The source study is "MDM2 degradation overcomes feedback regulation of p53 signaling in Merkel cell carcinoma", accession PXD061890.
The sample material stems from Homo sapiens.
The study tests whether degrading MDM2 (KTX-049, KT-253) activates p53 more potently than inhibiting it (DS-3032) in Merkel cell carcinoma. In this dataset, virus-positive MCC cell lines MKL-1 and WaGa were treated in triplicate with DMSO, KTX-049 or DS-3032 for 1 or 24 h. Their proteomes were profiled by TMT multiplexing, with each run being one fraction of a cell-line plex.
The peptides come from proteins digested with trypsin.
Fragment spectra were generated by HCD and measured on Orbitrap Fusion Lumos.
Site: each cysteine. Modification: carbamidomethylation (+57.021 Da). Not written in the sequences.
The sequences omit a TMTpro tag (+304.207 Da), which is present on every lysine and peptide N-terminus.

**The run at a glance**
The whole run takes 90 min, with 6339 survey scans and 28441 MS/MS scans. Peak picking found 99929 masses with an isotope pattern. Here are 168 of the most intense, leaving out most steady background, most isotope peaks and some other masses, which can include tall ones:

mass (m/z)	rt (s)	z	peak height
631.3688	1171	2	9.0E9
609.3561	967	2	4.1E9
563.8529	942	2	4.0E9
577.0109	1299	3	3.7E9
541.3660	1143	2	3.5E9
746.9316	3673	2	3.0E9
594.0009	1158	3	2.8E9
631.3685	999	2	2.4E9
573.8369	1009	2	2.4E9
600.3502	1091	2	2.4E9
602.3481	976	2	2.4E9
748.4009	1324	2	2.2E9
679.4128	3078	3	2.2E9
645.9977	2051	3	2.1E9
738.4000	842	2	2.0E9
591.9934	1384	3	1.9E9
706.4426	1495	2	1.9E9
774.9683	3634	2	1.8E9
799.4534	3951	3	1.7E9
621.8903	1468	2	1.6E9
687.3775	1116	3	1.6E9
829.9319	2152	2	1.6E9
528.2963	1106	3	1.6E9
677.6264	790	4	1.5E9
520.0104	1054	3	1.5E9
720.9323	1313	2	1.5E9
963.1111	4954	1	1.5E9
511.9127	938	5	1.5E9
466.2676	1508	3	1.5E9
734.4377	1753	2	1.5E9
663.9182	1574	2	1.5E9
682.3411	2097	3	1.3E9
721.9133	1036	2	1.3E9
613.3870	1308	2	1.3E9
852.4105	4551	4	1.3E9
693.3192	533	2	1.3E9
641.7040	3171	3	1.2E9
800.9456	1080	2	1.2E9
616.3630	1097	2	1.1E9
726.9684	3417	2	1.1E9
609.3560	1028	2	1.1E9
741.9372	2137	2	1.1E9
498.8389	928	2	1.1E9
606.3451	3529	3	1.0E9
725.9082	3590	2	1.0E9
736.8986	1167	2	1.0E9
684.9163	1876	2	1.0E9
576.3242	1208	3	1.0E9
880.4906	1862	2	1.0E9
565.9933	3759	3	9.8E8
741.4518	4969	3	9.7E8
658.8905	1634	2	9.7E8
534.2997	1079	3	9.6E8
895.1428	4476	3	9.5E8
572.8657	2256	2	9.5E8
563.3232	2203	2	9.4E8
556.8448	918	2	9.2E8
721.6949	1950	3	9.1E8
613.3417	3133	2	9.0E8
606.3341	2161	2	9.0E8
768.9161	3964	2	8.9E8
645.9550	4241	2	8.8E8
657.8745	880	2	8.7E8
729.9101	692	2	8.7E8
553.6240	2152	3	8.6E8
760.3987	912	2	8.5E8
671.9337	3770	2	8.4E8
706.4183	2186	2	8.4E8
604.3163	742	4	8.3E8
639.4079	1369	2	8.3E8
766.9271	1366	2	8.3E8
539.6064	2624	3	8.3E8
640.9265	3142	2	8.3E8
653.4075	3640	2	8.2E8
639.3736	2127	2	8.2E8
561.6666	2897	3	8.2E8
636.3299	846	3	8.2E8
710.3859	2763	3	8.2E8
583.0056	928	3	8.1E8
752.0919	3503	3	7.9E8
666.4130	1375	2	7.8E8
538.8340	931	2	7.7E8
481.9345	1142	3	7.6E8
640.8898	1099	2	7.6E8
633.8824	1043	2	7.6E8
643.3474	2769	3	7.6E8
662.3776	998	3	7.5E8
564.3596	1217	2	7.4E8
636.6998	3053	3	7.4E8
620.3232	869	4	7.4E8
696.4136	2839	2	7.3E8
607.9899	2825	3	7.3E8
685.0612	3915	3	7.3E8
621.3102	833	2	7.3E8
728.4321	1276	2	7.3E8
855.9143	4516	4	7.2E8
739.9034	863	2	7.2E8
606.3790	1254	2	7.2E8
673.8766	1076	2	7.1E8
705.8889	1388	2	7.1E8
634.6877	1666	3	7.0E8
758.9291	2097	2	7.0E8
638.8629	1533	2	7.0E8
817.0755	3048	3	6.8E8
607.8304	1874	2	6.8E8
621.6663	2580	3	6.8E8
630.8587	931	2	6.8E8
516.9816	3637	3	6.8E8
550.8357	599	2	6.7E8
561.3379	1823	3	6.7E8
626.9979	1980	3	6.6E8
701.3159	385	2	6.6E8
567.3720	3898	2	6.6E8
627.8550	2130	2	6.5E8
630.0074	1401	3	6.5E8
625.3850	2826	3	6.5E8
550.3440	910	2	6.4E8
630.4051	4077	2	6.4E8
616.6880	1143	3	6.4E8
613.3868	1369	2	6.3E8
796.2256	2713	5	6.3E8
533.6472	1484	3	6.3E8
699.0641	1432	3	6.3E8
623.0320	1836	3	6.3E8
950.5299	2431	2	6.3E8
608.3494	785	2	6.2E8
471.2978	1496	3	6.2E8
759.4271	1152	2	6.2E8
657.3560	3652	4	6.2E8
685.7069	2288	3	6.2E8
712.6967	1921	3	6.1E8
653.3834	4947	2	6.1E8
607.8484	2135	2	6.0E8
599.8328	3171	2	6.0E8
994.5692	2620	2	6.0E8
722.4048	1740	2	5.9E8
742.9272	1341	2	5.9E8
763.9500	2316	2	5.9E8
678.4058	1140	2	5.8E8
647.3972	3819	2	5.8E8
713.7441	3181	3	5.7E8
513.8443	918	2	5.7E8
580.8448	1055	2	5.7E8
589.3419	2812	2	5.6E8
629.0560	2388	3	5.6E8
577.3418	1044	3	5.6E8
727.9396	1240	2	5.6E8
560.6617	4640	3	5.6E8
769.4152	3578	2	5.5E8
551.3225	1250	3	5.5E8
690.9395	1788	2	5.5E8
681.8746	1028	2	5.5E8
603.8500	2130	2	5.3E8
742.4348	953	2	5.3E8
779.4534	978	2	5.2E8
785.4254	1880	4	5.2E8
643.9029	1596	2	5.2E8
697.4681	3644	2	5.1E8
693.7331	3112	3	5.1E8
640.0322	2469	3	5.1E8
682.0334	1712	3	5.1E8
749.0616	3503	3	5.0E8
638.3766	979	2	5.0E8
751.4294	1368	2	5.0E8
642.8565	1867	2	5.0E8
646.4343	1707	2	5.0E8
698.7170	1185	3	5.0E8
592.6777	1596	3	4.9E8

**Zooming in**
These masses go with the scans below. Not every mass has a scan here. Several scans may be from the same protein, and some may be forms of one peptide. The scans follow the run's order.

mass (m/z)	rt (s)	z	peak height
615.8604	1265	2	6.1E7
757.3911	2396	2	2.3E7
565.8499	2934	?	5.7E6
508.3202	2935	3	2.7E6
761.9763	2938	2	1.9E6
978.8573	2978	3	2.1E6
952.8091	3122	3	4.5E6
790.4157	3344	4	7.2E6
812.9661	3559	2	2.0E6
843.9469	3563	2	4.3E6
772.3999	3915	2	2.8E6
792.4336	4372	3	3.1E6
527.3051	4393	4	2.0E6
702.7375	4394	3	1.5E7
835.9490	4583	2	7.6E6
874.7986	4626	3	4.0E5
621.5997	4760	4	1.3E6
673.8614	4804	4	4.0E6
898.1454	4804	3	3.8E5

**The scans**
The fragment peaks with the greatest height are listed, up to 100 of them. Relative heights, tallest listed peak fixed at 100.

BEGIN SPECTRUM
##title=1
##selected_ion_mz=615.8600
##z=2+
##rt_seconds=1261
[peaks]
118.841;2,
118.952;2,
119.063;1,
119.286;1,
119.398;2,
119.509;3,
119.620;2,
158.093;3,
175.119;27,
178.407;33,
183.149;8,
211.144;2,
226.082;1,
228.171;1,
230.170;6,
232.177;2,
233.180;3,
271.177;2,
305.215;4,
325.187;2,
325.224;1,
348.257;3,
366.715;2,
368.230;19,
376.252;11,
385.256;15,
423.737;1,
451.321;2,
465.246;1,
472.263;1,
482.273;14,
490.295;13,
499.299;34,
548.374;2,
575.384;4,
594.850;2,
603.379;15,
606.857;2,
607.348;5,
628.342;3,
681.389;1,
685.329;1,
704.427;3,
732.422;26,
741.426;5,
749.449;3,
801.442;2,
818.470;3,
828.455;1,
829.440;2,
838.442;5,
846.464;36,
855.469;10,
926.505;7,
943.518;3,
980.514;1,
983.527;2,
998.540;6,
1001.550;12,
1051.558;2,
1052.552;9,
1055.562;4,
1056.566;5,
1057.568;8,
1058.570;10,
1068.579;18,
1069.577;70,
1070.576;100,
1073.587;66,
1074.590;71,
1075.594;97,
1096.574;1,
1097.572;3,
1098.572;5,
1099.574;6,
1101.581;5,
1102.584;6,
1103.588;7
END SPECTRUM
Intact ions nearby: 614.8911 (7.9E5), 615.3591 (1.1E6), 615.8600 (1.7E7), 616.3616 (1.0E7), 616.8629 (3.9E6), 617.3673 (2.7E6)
Marked peaks:
175.12  y1 +R
385.26  y3 +PI
499.30  y4 +N
628.34  y5 +E
741.43  y6 +L
855.47  y7 +N
376.25  b1 +A
490.30  b2 +N
603.38  b3 +L
732.42  b4 +E
846.46  b5 +N
943.52  b6 +P
158.09  y1-NH3
271.18  y2-NH3
368.23  y3-NH3
482.27  y4-NH3
838.44  y7-NH3
828.46  b5-H2O
829.44  b5-NH3
348.26  a1
575.38  a3
704.43  a4
818.47  a5
606.86  prec-H2O(2+)
607.35  prec-NH3(2+)
325.19  internal NPI
305.22  tag ion
Leading candidate: ANLENPIR, 0.99
From: Pyruvate dehydrogenase protein X component, mitochondrial (PDHX, O00330)

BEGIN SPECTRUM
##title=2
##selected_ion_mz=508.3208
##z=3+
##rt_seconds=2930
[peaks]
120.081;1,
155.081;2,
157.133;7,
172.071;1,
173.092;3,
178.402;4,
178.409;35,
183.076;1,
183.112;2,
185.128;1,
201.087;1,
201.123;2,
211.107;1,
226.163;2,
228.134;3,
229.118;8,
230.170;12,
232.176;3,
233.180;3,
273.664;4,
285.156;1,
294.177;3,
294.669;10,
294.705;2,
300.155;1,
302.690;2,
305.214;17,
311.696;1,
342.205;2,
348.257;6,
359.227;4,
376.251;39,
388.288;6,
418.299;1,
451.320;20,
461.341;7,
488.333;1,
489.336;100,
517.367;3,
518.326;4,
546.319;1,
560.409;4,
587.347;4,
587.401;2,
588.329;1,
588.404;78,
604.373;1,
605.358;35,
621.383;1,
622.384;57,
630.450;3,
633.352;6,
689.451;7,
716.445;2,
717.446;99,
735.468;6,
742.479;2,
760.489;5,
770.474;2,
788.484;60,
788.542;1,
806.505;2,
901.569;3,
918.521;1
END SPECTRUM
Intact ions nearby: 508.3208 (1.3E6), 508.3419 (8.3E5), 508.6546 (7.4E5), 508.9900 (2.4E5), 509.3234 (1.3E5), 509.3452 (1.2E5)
Marked peaks:
622.38  y3 +GKN
311.70  y3(2+)
735.47  y4 +L
806.51  y5 +A
418.30  b1 +L
588.40  b3 +IG
717.45  b4 +E
788.48  b5 +A
901.57  b6 +L
604.37  y3-H2O
605.36  y3-NH3
918.52  y6-NH3
770.47  b5-H2O
560.41  a3
689.45  a4
760.49  a5
157.13  internal AL-CO
173.09  internal EA-CO
183.08  internal EA-H2O
185.13  internal AL
201.09  internal EA
300.16  internal IGE
305.21  tag ion
Leading candidate: LIGEALGKN, 0.95
From: Centrosomal protein of 192 kDa (CEP192, Q8TEP8)

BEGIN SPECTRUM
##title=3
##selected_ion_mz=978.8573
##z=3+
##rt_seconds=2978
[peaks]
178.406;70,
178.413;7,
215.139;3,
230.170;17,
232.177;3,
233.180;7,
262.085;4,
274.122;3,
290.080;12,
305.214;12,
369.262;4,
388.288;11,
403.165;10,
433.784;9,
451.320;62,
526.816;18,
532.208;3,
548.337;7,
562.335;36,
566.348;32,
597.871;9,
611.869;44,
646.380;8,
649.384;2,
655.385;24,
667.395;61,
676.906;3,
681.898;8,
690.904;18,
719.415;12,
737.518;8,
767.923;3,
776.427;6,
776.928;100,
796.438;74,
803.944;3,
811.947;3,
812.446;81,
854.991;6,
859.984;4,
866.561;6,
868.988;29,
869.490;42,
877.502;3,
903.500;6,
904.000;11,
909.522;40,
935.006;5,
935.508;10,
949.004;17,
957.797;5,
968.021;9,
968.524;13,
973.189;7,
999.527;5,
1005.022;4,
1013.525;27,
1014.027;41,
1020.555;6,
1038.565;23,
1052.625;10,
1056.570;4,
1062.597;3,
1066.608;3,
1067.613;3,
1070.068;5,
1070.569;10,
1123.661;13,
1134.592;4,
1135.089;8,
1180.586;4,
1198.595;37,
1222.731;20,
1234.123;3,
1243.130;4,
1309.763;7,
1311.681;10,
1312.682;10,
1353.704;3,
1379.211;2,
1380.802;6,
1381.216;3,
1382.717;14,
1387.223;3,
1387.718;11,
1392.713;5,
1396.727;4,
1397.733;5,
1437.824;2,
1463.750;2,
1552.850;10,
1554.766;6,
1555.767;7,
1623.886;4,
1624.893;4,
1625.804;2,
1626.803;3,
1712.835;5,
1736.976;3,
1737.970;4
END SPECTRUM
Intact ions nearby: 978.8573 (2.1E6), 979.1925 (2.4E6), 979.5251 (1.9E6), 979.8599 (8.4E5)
Marked peaks:
451.32  y1 +K
566.35  y2 +D
667.40  y3 +T
796.44  y4 +E
909.52  y5 +I
1038.57  y6 +E
1198.60  y7 +C
1311.68  y8 +L
1382.72  y9 +A
1554.77  y11 +GD
1625.80  y12 +A
1712.84  y13 +S
737.52  b1 +K
369.26  b1(2+)
866.56  b2 +E
433.78  b2(2+)
1052.63  b4 +GE
526.82  b4(2+)
1123.66  b5 +A
562.34  b5(2+)
1222.73  b6 +V
611.87  b6(2+)
1309.76  b7 +S
655.39  b7(2+)
1380.80  b8 +A
690.90  b8(2+)
1437.82  b9 +G
719.42  b9(2+)
1552.85  b10 +D
776.93  b10(2+)
1623.89  b11 +A
812.45  b11(2+)
1736.98  b12 +L
868.99  b12(2+)
949.00  b13(2+) +C
1013.53  b14(2+) +E
1070.07  b15(2+) +I
1134.59  b16(2+) +E
548.34  y2-H2O
649.38  y3-H2O
1020.56  y6-H2O
1180.59  y7-H2O
646.38  b7-H2O(2+)
681.90  b8-H2O(2+)
767.92  b10-H2O(2+)
859.98  b12-H2O(2+)
1234.12  b18-NH3(2+)
973.19  prec-NH3(3+)
262.09  internal CE-CO
274.12  internal LC
290.08  internal CE
403.17  internal LCE
532.21  internal CEIE
305.21  tag ion
869.49  b12(2+) M+1
1014.03  b14(2+) M+1
1070.57  b15(2+) M+1
1135.09  b16(2+) M+1
1312.68  y8 M+1
1555.77  y11 M+1
1624.89  b11 M+1
1626.80  y12 M+1
1737.97  b12 M+1
Leading candidate: KEGEAVSAGDALCEIETDK, 0.99
From: Pyruvate dehydrogenase protein X component, mitochondrial (PDHX, O00330)

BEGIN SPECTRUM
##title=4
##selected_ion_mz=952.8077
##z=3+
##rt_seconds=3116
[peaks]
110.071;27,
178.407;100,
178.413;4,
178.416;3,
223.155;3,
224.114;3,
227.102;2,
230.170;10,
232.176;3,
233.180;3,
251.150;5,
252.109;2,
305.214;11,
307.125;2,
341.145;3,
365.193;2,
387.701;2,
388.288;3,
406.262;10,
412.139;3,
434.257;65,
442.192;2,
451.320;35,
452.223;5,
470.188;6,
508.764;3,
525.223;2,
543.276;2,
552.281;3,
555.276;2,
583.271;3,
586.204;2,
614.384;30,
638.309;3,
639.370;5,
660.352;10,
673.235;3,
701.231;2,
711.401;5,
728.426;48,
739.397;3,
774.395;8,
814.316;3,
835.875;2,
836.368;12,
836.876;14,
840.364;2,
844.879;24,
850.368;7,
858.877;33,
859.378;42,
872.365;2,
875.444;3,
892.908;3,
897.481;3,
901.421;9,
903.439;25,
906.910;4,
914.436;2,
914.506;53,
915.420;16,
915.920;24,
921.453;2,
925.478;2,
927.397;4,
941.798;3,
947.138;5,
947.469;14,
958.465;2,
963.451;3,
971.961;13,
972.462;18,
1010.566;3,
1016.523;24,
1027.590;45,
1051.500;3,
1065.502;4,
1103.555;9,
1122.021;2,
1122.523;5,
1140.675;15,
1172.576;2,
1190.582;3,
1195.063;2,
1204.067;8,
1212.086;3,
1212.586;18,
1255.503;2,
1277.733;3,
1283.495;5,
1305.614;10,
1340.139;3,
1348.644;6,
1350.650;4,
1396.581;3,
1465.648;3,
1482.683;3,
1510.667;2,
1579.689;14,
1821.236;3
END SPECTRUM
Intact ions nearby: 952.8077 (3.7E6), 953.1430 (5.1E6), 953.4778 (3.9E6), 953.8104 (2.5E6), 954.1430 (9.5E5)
Marked peaks:
451.32  y1 +K
614.38  y2 +Y
728.43  y3 +N
914.51  y4 +W
1027.59  y5 +L
1140.68  y6 +L
1277.73  y7 +H
639.37  y7(2+)
1212.09  y17(2+)
434.26  b1 +E
660.35  b3 +PE
774.40  b4 +N
903.44  b5 +E
1016.52  b6 +I
1103.56  b7 +S
1190.58  b8 +S
1305.61  b9 +D
1465.65  b10 +C
1579.69  b11 +N
858.88  b12(2+) +H
915.42  b13(2+) +L
971.96  b14(2+) +L
1122.02  b16(2+) +WN
711.40  y3-NH3
897.48  y4-NH3
1010.57  y5-NH3
1172.58  b8-H2O
850.37  b12-NH3(2+)
906.91  b13-NH3(2+)
963.45  b14-NH3(2+)
406.26  a1
875.44  a5
947.14  prec-NH3(3+)
223.16  internal HL-CO
224.11  internal NH-CO
227.10  internal PE
251.15  internal HL
252.11  internal NH
341.15  internal PEN
365.19  internal NHL
412.14  internal CNH
470.19  internal PENE
525.22  internal CNHL
583.27  internal PENEI
110.07  immonium H
305.21  tag ion
859.38  b12(2+) M+1
915.92  b13(2+) M+1
947.47  prec-NH3(3+) M+1
972.46  b14(2+) M+1
Leading candidate: EPENEISSDCNHLLWNYK, 0.99
From: Golgi apparatus protein 1 (GLG1, Q92896)

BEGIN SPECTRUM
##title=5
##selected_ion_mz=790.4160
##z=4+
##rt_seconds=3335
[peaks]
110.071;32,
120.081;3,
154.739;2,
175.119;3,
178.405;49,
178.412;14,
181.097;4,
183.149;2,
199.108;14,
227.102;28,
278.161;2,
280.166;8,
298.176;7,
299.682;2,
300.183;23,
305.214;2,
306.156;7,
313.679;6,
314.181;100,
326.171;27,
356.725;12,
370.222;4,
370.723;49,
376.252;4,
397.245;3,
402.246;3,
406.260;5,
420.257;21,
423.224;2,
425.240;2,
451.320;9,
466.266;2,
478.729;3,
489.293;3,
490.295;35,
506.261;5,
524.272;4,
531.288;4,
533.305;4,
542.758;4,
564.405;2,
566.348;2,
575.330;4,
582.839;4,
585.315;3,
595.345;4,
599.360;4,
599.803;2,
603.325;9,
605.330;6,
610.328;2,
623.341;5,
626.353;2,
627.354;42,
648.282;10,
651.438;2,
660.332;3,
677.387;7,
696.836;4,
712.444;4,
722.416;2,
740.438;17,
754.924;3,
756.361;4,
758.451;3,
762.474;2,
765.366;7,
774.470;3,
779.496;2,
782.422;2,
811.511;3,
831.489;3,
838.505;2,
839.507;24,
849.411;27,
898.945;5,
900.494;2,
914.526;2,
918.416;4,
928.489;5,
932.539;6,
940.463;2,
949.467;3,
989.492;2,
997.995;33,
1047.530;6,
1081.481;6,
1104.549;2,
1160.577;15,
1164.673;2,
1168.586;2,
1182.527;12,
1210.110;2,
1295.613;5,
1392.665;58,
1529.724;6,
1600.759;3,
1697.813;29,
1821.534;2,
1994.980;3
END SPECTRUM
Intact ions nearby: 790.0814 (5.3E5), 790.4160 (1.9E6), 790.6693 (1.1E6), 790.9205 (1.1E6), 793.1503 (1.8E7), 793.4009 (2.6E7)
Marked peaks:
175.12  y1 +R
402.25  y4 +VAG
531.29  y5 +E
660.33  y6 +E
918.42  y8 +EE
1081.48  y9 +Y
1182.53  y10 +T
1295.61  y11 +L
1392.67  y12 +P
696.84  y12(2+)
1529.72  y13 +H
765.37  y13(2+)
1600.76  y14 +A
1697.81  y15 +P
849.41  y15(2+)
898.95  y16(2+) +V
949.47  y17(2+) +T
1994.98  y18 +P
998.00  y18(2+)
1047.53  y19(2+) +V
1160.58  y21(2+) +PE
1210.11  y22(2+) +V
376.25  b1 +A
490.30  b2 +N
627.35  b3 +H
314.18  b3(2+)
740.44  b4 +L
370.72  b4(2+)
839.51  b5 +V
420.26  b5(2+)
533.31  b7(2+) +PE
1164.67  b8 +V
582.84  b8(2+)
756.36  y13-H2O(2+)
940.46  y17-H2O(2+)
610.33  b3-NH3
599.36  a3
712.44  a4
811.51  a5
181.10  internal PT-H2O
199.11  internal PT
227.10  internal PE
280.17  internal VPT-H2O
298.18  internal VPT
306.16  internal PAH
326.17  internal VPE
397.25  internal VPTV
423.22  internal PEVP
425.24  internal VPEV
466.27  internal PTVPA
524.27  internal PEVPT
603.33  internal PTVPAH
623.34  internal PEVPTV
110.07  immonium H
305.21  tag ion
Leading candidate: ANHLVPEVPTVPAHPLTYEEEEVAGR, 0.99
From: Zinc finger and BTB domain-containing protein 7B (ZBTB7B, O15156)

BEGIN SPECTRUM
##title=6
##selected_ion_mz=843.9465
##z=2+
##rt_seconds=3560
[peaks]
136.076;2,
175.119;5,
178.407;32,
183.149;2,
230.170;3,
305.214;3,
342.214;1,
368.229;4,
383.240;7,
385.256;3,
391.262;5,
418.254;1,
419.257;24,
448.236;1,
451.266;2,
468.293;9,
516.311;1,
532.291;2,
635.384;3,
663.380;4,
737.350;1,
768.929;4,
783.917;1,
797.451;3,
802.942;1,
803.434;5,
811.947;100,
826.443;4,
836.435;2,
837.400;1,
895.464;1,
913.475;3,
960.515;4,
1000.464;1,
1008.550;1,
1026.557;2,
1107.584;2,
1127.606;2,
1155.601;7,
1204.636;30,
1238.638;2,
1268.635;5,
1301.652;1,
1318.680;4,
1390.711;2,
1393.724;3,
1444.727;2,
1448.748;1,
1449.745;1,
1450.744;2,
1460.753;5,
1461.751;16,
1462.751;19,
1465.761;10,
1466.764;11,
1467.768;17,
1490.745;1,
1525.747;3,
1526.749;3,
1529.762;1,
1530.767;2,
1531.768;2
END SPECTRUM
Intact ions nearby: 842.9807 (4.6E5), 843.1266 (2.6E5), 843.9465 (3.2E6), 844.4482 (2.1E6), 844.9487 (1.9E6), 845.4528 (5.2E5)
Marked peaks:
175.12  y1 +R
385.26  y3 +PI
532.29  y4 +M[+15.9949]
1268.64  y10
419.26  b1 +N
516.31  b2 +P
663.38  b3 +F
826.44  b4 +Y
913.48  b5 +S
1026.56  b6 +L
1155.60  b7 +E
368.23  y3-NH3
468.29  y4-CH4SO
797.45  y7-CH4SO
960.52  y8-CH4SO
1107.58  y9-CH4SO
1204.64  y10-CH4SO
895.46  b5-H2O
1008.55  b6-H2O
1238.64  b8-CH4SO
391.26  a1
635.38  a3
1127.61  a7
811.95  prec-CH4SO(2+)
136.08  immonium Y
305.21  tag ion
Leading candidate: NPFYSLEM[+15.9949]PIR, 0.99
From: Trafficking protein particle complex subunit 4 (TRAPPC4, Q9Y296)

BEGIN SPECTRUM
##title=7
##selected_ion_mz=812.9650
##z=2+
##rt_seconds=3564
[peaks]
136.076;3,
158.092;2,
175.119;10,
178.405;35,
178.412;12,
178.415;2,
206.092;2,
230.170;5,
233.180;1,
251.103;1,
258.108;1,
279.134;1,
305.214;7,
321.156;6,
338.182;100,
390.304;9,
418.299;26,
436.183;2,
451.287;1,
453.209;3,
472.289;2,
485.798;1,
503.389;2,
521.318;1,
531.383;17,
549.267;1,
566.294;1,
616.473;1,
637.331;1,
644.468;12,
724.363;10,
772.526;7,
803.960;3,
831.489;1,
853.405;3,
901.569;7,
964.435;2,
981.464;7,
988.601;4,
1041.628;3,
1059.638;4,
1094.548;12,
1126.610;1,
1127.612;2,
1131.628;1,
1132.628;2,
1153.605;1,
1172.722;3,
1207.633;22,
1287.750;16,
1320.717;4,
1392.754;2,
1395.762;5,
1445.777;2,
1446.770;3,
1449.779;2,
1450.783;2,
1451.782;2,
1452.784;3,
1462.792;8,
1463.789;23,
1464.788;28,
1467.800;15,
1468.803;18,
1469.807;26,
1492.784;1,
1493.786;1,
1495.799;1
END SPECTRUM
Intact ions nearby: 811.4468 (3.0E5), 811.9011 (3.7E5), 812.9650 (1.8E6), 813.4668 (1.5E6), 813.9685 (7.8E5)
Marked peaks:
175.12  y1 +R
338.18  y2 +Y
453.21  y3 +D
566.29  y4 +L
637.33  y5 +A
724.36  y6 +S
853.41  y7 +E
981.46  y8 +Q
1094.55  y9 +I
1207.63  y10 +I
418.30  b1 +I
531.38  b2 +I
644.47  b3 +I
772.53  b4 +Q
901.57  b5 +E
988.60  b6 +S
1059.64  b7 +A
1172.72  b8 +L
1287.75  b9 +D
158.09  y1-NH3
321.16  y2-NH3
436.18  y3-NH3
549.27  y4-NH3
964.44  y8-NH3
1041.63  b7-H2O
390.30  a1
503.39  a2
616.47  a3
803.96  prec-H2O(2+)
258.11  internal QE
136.08  immonium Y
305.21  tag ion
Leading candidate: IIIQESALDYR, 0.99
From: Golgi apparatus protein 1 (GLG1, Q92896)

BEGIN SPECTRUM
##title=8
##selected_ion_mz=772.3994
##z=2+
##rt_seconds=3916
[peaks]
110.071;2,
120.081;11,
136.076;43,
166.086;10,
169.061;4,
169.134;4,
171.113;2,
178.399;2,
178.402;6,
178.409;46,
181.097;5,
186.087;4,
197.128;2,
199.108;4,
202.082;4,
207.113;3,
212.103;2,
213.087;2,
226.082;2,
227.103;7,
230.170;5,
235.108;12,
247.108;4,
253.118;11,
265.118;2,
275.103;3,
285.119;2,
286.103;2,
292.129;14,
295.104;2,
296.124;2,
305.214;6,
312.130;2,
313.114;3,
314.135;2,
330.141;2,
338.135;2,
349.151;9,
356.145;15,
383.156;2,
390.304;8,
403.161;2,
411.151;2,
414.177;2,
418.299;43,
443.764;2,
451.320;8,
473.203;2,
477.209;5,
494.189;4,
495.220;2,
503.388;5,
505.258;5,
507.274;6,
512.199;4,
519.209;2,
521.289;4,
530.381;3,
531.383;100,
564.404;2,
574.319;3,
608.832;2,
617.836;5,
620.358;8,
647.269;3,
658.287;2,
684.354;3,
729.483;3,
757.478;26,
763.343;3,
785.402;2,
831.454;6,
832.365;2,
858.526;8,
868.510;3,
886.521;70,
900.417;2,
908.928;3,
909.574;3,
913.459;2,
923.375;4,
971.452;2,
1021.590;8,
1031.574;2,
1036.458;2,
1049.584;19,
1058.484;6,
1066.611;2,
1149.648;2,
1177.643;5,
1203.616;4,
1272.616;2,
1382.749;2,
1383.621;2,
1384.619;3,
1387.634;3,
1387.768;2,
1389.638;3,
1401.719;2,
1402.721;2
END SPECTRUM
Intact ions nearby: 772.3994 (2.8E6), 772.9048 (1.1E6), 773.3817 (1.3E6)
Marked peaks:
166.09  y1 +F
253.12  y2 +S
495.22  y5 +QGG
658.29  y6 +Y
418.30  b1 +L
531.38  b2 +L
757.48  b4 +PE
886.52  b5 +E
1049.58  b6 +Y
1177.64  b7 +Q
235.11  y2-H2O
292.13  y3-H2O
349.15  y4-H2O
477.21  y5-H2O
868.51  b5-H2O
1031.57  b6-H2O
390.30  a1
503.39  a2
729.48  a4
858.53  a5
1021.59  a6
1149.65  a7
186.09  internal QG
199.11  internal PE-CO
202.08  internal GGS
227.10  internal PE
330.14  internal QGGS
338.14  internal PEE-H2O
356.15  internal PEE
519.21  internal PEEY
647.27  internal PEEYQ
120.08  immonium F
136.08  immonium Y
305.21  tag ion
Leading candidate: LLPEEYQGGSF, 0.99
From: Pyruvate dehydrogenase protein X component, mitochondrial (PDHX, O00330)

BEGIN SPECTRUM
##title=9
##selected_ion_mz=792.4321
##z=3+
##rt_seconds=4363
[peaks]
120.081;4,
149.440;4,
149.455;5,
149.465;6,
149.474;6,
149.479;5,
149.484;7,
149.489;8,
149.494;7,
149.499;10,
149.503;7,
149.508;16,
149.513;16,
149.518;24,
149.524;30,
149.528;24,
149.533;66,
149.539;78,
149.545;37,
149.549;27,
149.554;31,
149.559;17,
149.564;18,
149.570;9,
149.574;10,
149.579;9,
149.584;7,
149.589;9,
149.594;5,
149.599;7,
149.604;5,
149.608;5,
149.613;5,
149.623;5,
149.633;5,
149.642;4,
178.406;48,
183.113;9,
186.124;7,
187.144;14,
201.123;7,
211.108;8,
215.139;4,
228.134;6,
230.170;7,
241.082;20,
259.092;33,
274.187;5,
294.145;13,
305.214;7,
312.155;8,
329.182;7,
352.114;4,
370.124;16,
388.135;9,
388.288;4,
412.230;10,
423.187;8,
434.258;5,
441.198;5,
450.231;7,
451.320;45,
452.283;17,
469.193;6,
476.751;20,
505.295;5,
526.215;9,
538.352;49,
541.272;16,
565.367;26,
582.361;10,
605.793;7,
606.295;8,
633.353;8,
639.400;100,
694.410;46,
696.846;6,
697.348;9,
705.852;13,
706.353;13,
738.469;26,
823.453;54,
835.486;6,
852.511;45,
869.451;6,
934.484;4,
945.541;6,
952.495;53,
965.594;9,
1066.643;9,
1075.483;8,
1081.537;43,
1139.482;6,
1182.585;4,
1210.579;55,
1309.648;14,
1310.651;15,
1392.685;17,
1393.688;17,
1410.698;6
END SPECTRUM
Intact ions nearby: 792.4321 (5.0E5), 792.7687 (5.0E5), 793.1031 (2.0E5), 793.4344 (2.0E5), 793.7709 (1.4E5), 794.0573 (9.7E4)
Marked peaks:
451.32  y1 +K
538.35  y2 +S
639.40  y3 +T
738.47  y4 +V
852.51  y5 +N
965.59  y6 +I
1066.64  y7 +T
452.28  b1 +F
565.37  b2 +L
694.41  b3 +E
823.45  b4 +E
952.50  b5 +E
1081.54  b6 +E
1210.58  b7 +E
1309.65  b8 +V
1410.70  b9 +T
835.49  y5-NH3
934.48  b5-H2O
1392.69  b9-H2O
1182.59  a7
329.18  internal TIN
370.12  internal EEE-H2O
388.14  internal EEE
120.08  immonium F
305.21  tag ion
1310.65  b8 M+1
1393.69  b9-H2O M+1
Leading candidate: FLEEEEEVTINVTSK, 0.99
From: ATP-dependent RNA helicase DHX29 (DHX29, Q7Z478)

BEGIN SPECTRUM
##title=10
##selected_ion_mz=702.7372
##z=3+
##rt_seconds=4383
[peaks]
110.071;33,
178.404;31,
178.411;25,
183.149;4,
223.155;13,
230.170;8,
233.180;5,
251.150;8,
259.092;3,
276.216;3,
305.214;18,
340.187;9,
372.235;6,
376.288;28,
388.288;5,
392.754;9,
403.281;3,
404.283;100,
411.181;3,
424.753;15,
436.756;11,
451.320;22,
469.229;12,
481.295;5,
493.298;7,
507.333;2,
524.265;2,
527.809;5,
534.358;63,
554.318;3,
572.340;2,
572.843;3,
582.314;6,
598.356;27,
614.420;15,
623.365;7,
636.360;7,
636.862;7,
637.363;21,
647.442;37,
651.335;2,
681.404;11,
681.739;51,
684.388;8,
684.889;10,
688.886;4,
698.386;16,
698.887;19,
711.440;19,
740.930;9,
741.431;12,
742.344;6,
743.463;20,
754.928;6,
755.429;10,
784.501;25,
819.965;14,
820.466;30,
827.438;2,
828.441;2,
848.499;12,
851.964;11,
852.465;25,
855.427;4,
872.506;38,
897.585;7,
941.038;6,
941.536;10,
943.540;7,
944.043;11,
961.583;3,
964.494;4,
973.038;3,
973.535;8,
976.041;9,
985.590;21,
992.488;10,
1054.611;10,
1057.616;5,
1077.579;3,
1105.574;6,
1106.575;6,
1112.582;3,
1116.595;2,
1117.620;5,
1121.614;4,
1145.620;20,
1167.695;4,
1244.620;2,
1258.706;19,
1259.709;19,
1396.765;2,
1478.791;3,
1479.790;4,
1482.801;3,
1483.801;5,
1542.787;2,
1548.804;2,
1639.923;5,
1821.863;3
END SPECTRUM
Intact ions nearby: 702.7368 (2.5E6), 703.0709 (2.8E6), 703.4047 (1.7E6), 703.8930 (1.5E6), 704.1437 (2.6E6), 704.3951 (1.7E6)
Marked peaks:
451.32  y1 +K
598.36  y2 +M[+15.9949]
711.44  y3 +I
848.50  y4 +H
424.75  y4(2+)
961.58  y5 +L
481.30  y5(2+)
1121.61  y6 +C
851.96  y11(2+)
404.28  b1 +V
614.42  b3 +PL
743.46  b4 +E
872.51  b5 +E
985.59  b6 +L
1145.62  b7 +C
1258.71  b8 +L
698.39  b9(2+) +H
754.93  b10(2+) +I
828.44  b11(2+) +M[+15.9949]
534.36  y2-CH4SO
647.44  y3-CH4SO
784.50  y4-CH4SO
392.75  y4-CH4SO(2+)
897.59  y5-CH4SO
1057.62  y6-CH4SO
819.97  y11-CH4SO(2+)
376.29  a1
1117.62  a7
681.40  prec-CH4SO(3+)
340.19  internal PLE
411.18  internal CLH
469.23  internal PLEE
524.27  internal LCLH
582.31  internal PLEEL
742.34  internal PLEELC
110.07  immonium H
305.21  tag ion
698.89  b9(2+) M+1
755.43  b10(2+) M+1
1259.71  b8 M+1
Leading candidate: VPLEELCLHIM[+15.9949]K, 0.99
From: ATP-dependent RNA helicase DHX29 (DHX29, Q7Z478)

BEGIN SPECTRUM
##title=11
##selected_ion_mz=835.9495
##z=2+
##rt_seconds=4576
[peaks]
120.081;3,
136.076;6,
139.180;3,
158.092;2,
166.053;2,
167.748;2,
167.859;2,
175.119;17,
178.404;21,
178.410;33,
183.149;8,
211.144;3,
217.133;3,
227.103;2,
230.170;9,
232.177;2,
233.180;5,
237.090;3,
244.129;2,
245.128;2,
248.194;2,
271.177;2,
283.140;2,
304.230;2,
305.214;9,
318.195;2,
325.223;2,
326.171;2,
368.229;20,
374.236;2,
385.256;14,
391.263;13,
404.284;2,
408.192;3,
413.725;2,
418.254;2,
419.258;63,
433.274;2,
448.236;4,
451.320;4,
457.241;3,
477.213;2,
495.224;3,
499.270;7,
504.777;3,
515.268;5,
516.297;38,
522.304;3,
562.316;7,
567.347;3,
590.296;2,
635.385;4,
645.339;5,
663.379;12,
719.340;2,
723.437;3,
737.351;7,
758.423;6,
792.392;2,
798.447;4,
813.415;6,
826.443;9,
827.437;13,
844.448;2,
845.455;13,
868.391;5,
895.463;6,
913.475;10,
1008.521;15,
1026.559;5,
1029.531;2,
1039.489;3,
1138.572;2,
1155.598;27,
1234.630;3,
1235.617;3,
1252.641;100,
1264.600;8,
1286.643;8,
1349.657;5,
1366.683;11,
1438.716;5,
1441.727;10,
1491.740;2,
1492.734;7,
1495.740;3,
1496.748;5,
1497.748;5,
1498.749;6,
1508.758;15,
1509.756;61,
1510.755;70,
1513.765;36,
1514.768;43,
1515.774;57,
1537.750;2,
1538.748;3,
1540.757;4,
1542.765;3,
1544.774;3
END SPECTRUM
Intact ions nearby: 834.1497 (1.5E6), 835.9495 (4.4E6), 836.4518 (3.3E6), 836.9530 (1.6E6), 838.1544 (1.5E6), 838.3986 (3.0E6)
Relative to scan 6, this peptide measures about 15.99 Da lighter. Recurring here: scan 6's b1, b3, b4, b5, b6, b7, y1 and y3. Moved by the same mass: that scan's y4 to 516.30, y10 to 1252.64.
Marked peaks:
175.12  y1 +R
385.26  y3 +PI
516.30  y4 +M
645.34  y5 +E
758.42  y6 +L
845.46  y7 +S
1008.52  y8 +Y
1252.64  y10 +PF
419.26  b1 +N
663.38  b3 +PF
826.44  b4 +Y
913.48  b5 +S
1026.56  b6 +L
1155.60  b7 +E
1286.64  b8 +M
158.09  y1-NH3
271.18  y2-NH3
368.23  y3-NH3
499.27  y4-NH3
1234.63  y10-H2O
1235.62  y10-NH3
895.46  b5-H2O
1138.57  b7-NH3
391.26  a1
635.39  a3
798.45  a4
827.44  prec-NH3(2+)
183.15  internal PI-CO
211.14  internal PI
217.13  internal PF-CO
245.13  internal PF
408.19  internal PFY
495.22  internal PFYS
737.35  internal PFYSLE
120.08  immonium F
136.08  immonium Y
305.21  tag ion
Leading candidate: NPFYSLEMPIR, 0.99
From: Trafficking protein particle complex subunit 4 (TRAPPC4, Q9Y296)

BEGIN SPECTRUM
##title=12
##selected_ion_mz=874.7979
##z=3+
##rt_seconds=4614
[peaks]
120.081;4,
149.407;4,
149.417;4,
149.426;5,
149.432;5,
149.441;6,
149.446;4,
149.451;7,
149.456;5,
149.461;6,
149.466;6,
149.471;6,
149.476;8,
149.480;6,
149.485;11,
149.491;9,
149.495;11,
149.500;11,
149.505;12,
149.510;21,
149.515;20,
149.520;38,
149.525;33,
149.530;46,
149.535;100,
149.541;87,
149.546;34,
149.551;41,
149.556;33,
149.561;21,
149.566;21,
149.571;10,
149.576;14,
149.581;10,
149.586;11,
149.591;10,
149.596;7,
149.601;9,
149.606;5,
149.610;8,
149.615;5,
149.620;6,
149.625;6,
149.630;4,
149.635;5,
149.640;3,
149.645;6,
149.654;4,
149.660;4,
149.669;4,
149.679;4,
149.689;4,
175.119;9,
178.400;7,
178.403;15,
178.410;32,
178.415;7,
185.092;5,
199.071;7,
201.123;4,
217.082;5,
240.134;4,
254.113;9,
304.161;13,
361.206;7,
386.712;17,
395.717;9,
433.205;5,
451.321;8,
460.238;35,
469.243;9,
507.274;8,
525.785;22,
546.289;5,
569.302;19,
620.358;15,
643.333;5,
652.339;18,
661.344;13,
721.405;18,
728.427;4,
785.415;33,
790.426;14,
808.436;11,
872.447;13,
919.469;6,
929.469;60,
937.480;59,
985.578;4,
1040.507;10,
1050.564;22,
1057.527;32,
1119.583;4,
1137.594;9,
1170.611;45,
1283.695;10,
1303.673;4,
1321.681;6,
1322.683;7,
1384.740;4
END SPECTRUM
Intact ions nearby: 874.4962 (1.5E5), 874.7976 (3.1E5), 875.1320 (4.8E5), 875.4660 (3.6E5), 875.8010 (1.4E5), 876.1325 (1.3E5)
Marked peaks:
175.12  y1 +R
304.16  y2 +E
433.21  y3 +E
546.29  y4 +L
785.42  y7 +PAA
872.45  y8 +S
929.47  y9 +G
1057.53  y10 +Q
1170.61  y11 +I
1283.70  y12 +I
1384.74  y13 +T
507.27  b2 +SD
620.36  b3 +I
721.41  b4 +T
808.44  b5 +S
937.48  b6 +E
1050.56  b7 +L
1137.59  b8 +S
1040.51  y10-NH3
790.43  b5-H2O
919.47  b6-H2O
1119.58  b8-H2O
1321.68  b10-H2O
240.13  internal PAA
1322.68  b10-H2O M+1
Leading candidate: SDITSELSTTIIQGSPAALEER, 0.99
From: Centrosomal protein of 192 kDa (CEP192, Q8TEP8)

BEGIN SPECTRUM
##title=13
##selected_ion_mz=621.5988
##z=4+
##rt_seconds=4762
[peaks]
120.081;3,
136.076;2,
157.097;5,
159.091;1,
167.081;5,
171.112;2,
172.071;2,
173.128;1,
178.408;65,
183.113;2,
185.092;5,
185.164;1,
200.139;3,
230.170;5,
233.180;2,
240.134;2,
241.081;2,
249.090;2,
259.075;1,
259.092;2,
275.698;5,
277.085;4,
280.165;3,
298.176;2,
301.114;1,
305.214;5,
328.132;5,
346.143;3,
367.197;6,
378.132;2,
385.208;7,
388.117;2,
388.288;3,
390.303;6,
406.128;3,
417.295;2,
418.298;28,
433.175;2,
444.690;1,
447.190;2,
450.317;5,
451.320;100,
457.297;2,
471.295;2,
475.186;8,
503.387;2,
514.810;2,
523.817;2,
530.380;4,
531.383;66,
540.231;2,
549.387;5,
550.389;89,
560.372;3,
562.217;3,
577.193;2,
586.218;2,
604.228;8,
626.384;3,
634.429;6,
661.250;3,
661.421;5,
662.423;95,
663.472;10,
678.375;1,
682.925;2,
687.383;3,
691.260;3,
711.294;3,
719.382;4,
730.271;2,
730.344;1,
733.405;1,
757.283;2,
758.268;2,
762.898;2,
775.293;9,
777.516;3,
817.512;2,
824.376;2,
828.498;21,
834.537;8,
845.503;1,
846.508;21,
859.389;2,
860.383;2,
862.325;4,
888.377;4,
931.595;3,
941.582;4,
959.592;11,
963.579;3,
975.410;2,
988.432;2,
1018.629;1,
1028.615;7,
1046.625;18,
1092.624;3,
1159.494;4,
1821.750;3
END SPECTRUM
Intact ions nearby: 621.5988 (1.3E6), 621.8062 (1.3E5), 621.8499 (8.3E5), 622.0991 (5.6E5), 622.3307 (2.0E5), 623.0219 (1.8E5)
Marked peaks:
451.32  y1 +K
550.39  y2 +V
275.70  y2(2+)
663.47  y3 +I
777.52  y4 +N
834.54  y5 +G
963.58  y6 +E
1092.62  y7 +E
719.38  y10(2+) +PTM[+15.9949]
762.90  y11(2+) +S
418.30  b1 +I
531.38  b2 +L
662.42  b3 +M
846.51  b5 +PS
959.59  b6 +L
1046.63  b7 +S
817.51  y5-NH3
687.38  y10-CH4SO(2+)
828.50  b5-H2O
941.58  b6-H2O
1028.62  b7-H2O
390.30  a1
503.39  a2
634.43  a3
931.60  a6
1018.63  a7
157.10  internal PS-CO
167.08  internal PS-H2O
172.07  internal GN
185.09  internal PS
241.08  internal EE-H2O
249.09  internal TM[+15.9949]
259.08  internal M[+15.9949]E-H2O
259.09  internal EE
277.09  internal M[+15.9949]E
280.17  internal PSL-H2O
298.18  internal PSL
301.11  internal EGN
328.13  internal PTM[+15.9949]-H2O
346.14  internal PTM[+15.9949]
378.13  internal TM[+15.9949]E
385.21  internal PSLS
388.12  internal M[+15.9949]EE-H2O
406.13  internal M[+15.9949]EE
433.18  internal SPTM[+15.9949]
475.19  internal PTM[+15.9949]E
604.23  internal PTM[+15.9949]EE
661.25  internal PTM[+15.9949]EEG
305.21  tag ion
Leading candidate: ILMPSLSPTM[+15.9949]EEGNIVK, 0.99
From: Pyruvate dehydrogenase protein X component, mitochondrial (PDHX, O00330)

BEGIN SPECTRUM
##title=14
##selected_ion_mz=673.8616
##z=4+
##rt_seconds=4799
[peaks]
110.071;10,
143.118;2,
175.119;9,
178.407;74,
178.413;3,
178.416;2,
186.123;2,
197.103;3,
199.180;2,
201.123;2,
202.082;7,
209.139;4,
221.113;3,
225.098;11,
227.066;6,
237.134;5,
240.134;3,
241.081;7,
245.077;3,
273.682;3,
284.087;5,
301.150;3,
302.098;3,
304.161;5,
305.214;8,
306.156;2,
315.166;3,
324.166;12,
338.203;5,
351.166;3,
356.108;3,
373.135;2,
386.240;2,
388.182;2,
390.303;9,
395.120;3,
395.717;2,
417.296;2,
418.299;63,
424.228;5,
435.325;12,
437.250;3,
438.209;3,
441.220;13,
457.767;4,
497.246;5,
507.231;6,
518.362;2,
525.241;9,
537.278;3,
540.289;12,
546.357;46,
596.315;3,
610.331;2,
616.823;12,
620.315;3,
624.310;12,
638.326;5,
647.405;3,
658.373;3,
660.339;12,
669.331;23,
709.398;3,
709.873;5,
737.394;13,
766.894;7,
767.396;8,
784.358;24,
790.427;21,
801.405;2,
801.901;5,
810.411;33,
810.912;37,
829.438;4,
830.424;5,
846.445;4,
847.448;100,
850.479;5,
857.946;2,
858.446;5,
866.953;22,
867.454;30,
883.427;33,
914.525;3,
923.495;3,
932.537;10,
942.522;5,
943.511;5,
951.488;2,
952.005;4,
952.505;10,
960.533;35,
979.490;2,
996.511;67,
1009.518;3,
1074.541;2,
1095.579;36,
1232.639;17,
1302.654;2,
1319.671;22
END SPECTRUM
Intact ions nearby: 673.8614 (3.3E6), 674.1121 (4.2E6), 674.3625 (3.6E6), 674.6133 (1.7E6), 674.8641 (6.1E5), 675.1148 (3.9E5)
Marked peaks:
175.12  y1 +R
304.16  y2 +E
441.22  y3 +H
221.11  y3(2+)
540.29  y4 +V
669.33  y5 +E
784.36  y6 +D
883.43  y7 +V
996.51  y8 +I
1095.58  y9 +V
1232.64  y10 +H
616.82  y10(2+)
1319.67  y11 +S
660.34  y11(2+)
709.87  y12(2+) +V
766.89  y13(2+) +N
810.41  y14(2+) +S
866.95  y15(2+) +L
923.50  y16(2+) +L
952.01  y17(2+) +G
1009.52  y18(2+) +D
418.30  b1 +L
546.36  b2 +Q
790.43  b4 +ED
847.45  b5 +G
960.53  b6 +L
979.49  y8-NH3
1302.65  y11-NH3
801.41  y14-H2O(2+)
801.90  y14-NH3(2+)
857.95  y15-H2O(2+)
858.45  y15-NH3(2+)
658.37  b3-NH3
829.44  b5-H2O
830.42  b5-NH3
942.52  b6-H2O
943.51  b6-NH3
390.30  a1
518.36  a2
647.41  a3
932.54  a6
197.10  internal SH-CO
201.12  internal LS
202.08  internal SN
209.14  internal HV-CO
225.10  internal SH
227.07  internal ED-H2O
237.13  internal HV
245.08  internal ED
284.09  internal EDG-H2O
301.15  internal SNV
302.10  internal EDG
306.16  internal VSH-H2O
315.17  internal LSN
324.17  internal VSH
373.14  internal QED
388.18  internal SNVS
437.25  internal SHVI
438.21  internal NVSH
110.07  immonium H
305.21  tag ion
767.40  y13(2+) M+1
810.91  y14(2+) M+1
867.45  y15(2+) M+1
Leading candidate: LQEDGLLSNVSHVIVDEVHER, 0.99
From: ATP-dependent RNA helicase DHX29 (DHX29, Q7Z478)

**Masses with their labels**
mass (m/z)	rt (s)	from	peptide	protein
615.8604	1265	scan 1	ANLENPIR	PDHX
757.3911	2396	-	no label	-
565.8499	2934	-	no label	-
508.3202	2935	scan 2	LIGEALGKN	CEP192
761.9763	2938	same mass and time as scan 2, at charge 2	LIGEALGKN	CEP192
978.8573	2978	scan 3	KEGEAVSAGDALCEIETDK	PDHX
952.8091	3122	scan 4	EPENEISSDCNHLLWNYK	GLG1
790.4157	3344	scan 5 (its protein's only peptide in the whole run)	ANHLVPEVPTVPAHPLTYEEEEVAGR	ZBTB7B (rests on one peptide)
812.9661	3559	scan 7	IIIQESALDYR	GLG1
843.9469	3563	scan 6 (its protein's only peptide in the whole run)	NPFYSLEM[+15.9949]PIR	TRAPPC4 (rests on one peptide)
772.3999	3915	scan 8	LLPEEYQGGSF	PDHX
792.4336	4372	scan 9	FLEEEEEVTINVTSK	DHX29
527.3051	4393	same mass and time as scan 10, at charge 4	VPLEELCLHIM[+15.9949]K	DHX29
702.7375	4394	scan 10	VPLEELCLHIM[+15.9949]K	DHX29
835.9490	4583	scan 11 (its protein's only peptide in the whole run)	NPFYSLEMPIR	TRAPPC4 (rests on one peptide)
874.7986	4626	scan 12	SDITSELSTTIIQGSPAALEER	CEP192
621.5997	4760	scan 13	ILMPSLSPTM[+15.9949]EEGNIVK	PDHX
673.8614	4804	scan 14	LQEDGLLSNVSHVIVDEVHER	DHX29
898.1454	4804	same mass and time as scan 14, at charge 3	LQEDGLLSNVSHVIVDEVHER	DHX29

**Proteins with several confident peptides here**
- Scans 1, 3, 8 and 13: 4 peptides of Pyruvate dehydrogenase protein X component, mitochondrial (PDHX, O00330). These scans cover residues 59-75, 79-97, 405-415 and 492-499 of its 501 residues.
- Scans 2 and 12: 2 peptides of Centrosomal protein of 192 kDa (CEP192, Q8TEP8). These scans cover residues 1064-1085 and 2529-2537 of its 2537 residues.
- Scans 4 and 7: 2 peptides of Golgi apparatus protein 1 (GLG1, Q92896). These scans cover residues 146-163 and 990-1000 of its 1179 residues.
- Scans 9, 10 and 14: 3 peptides of ATP-dependent RNA helicase DHX29 (DHX29, Q7Z478). These scans cover residues 687-707, 787-801 and 1013-1024 of its 1369 residues.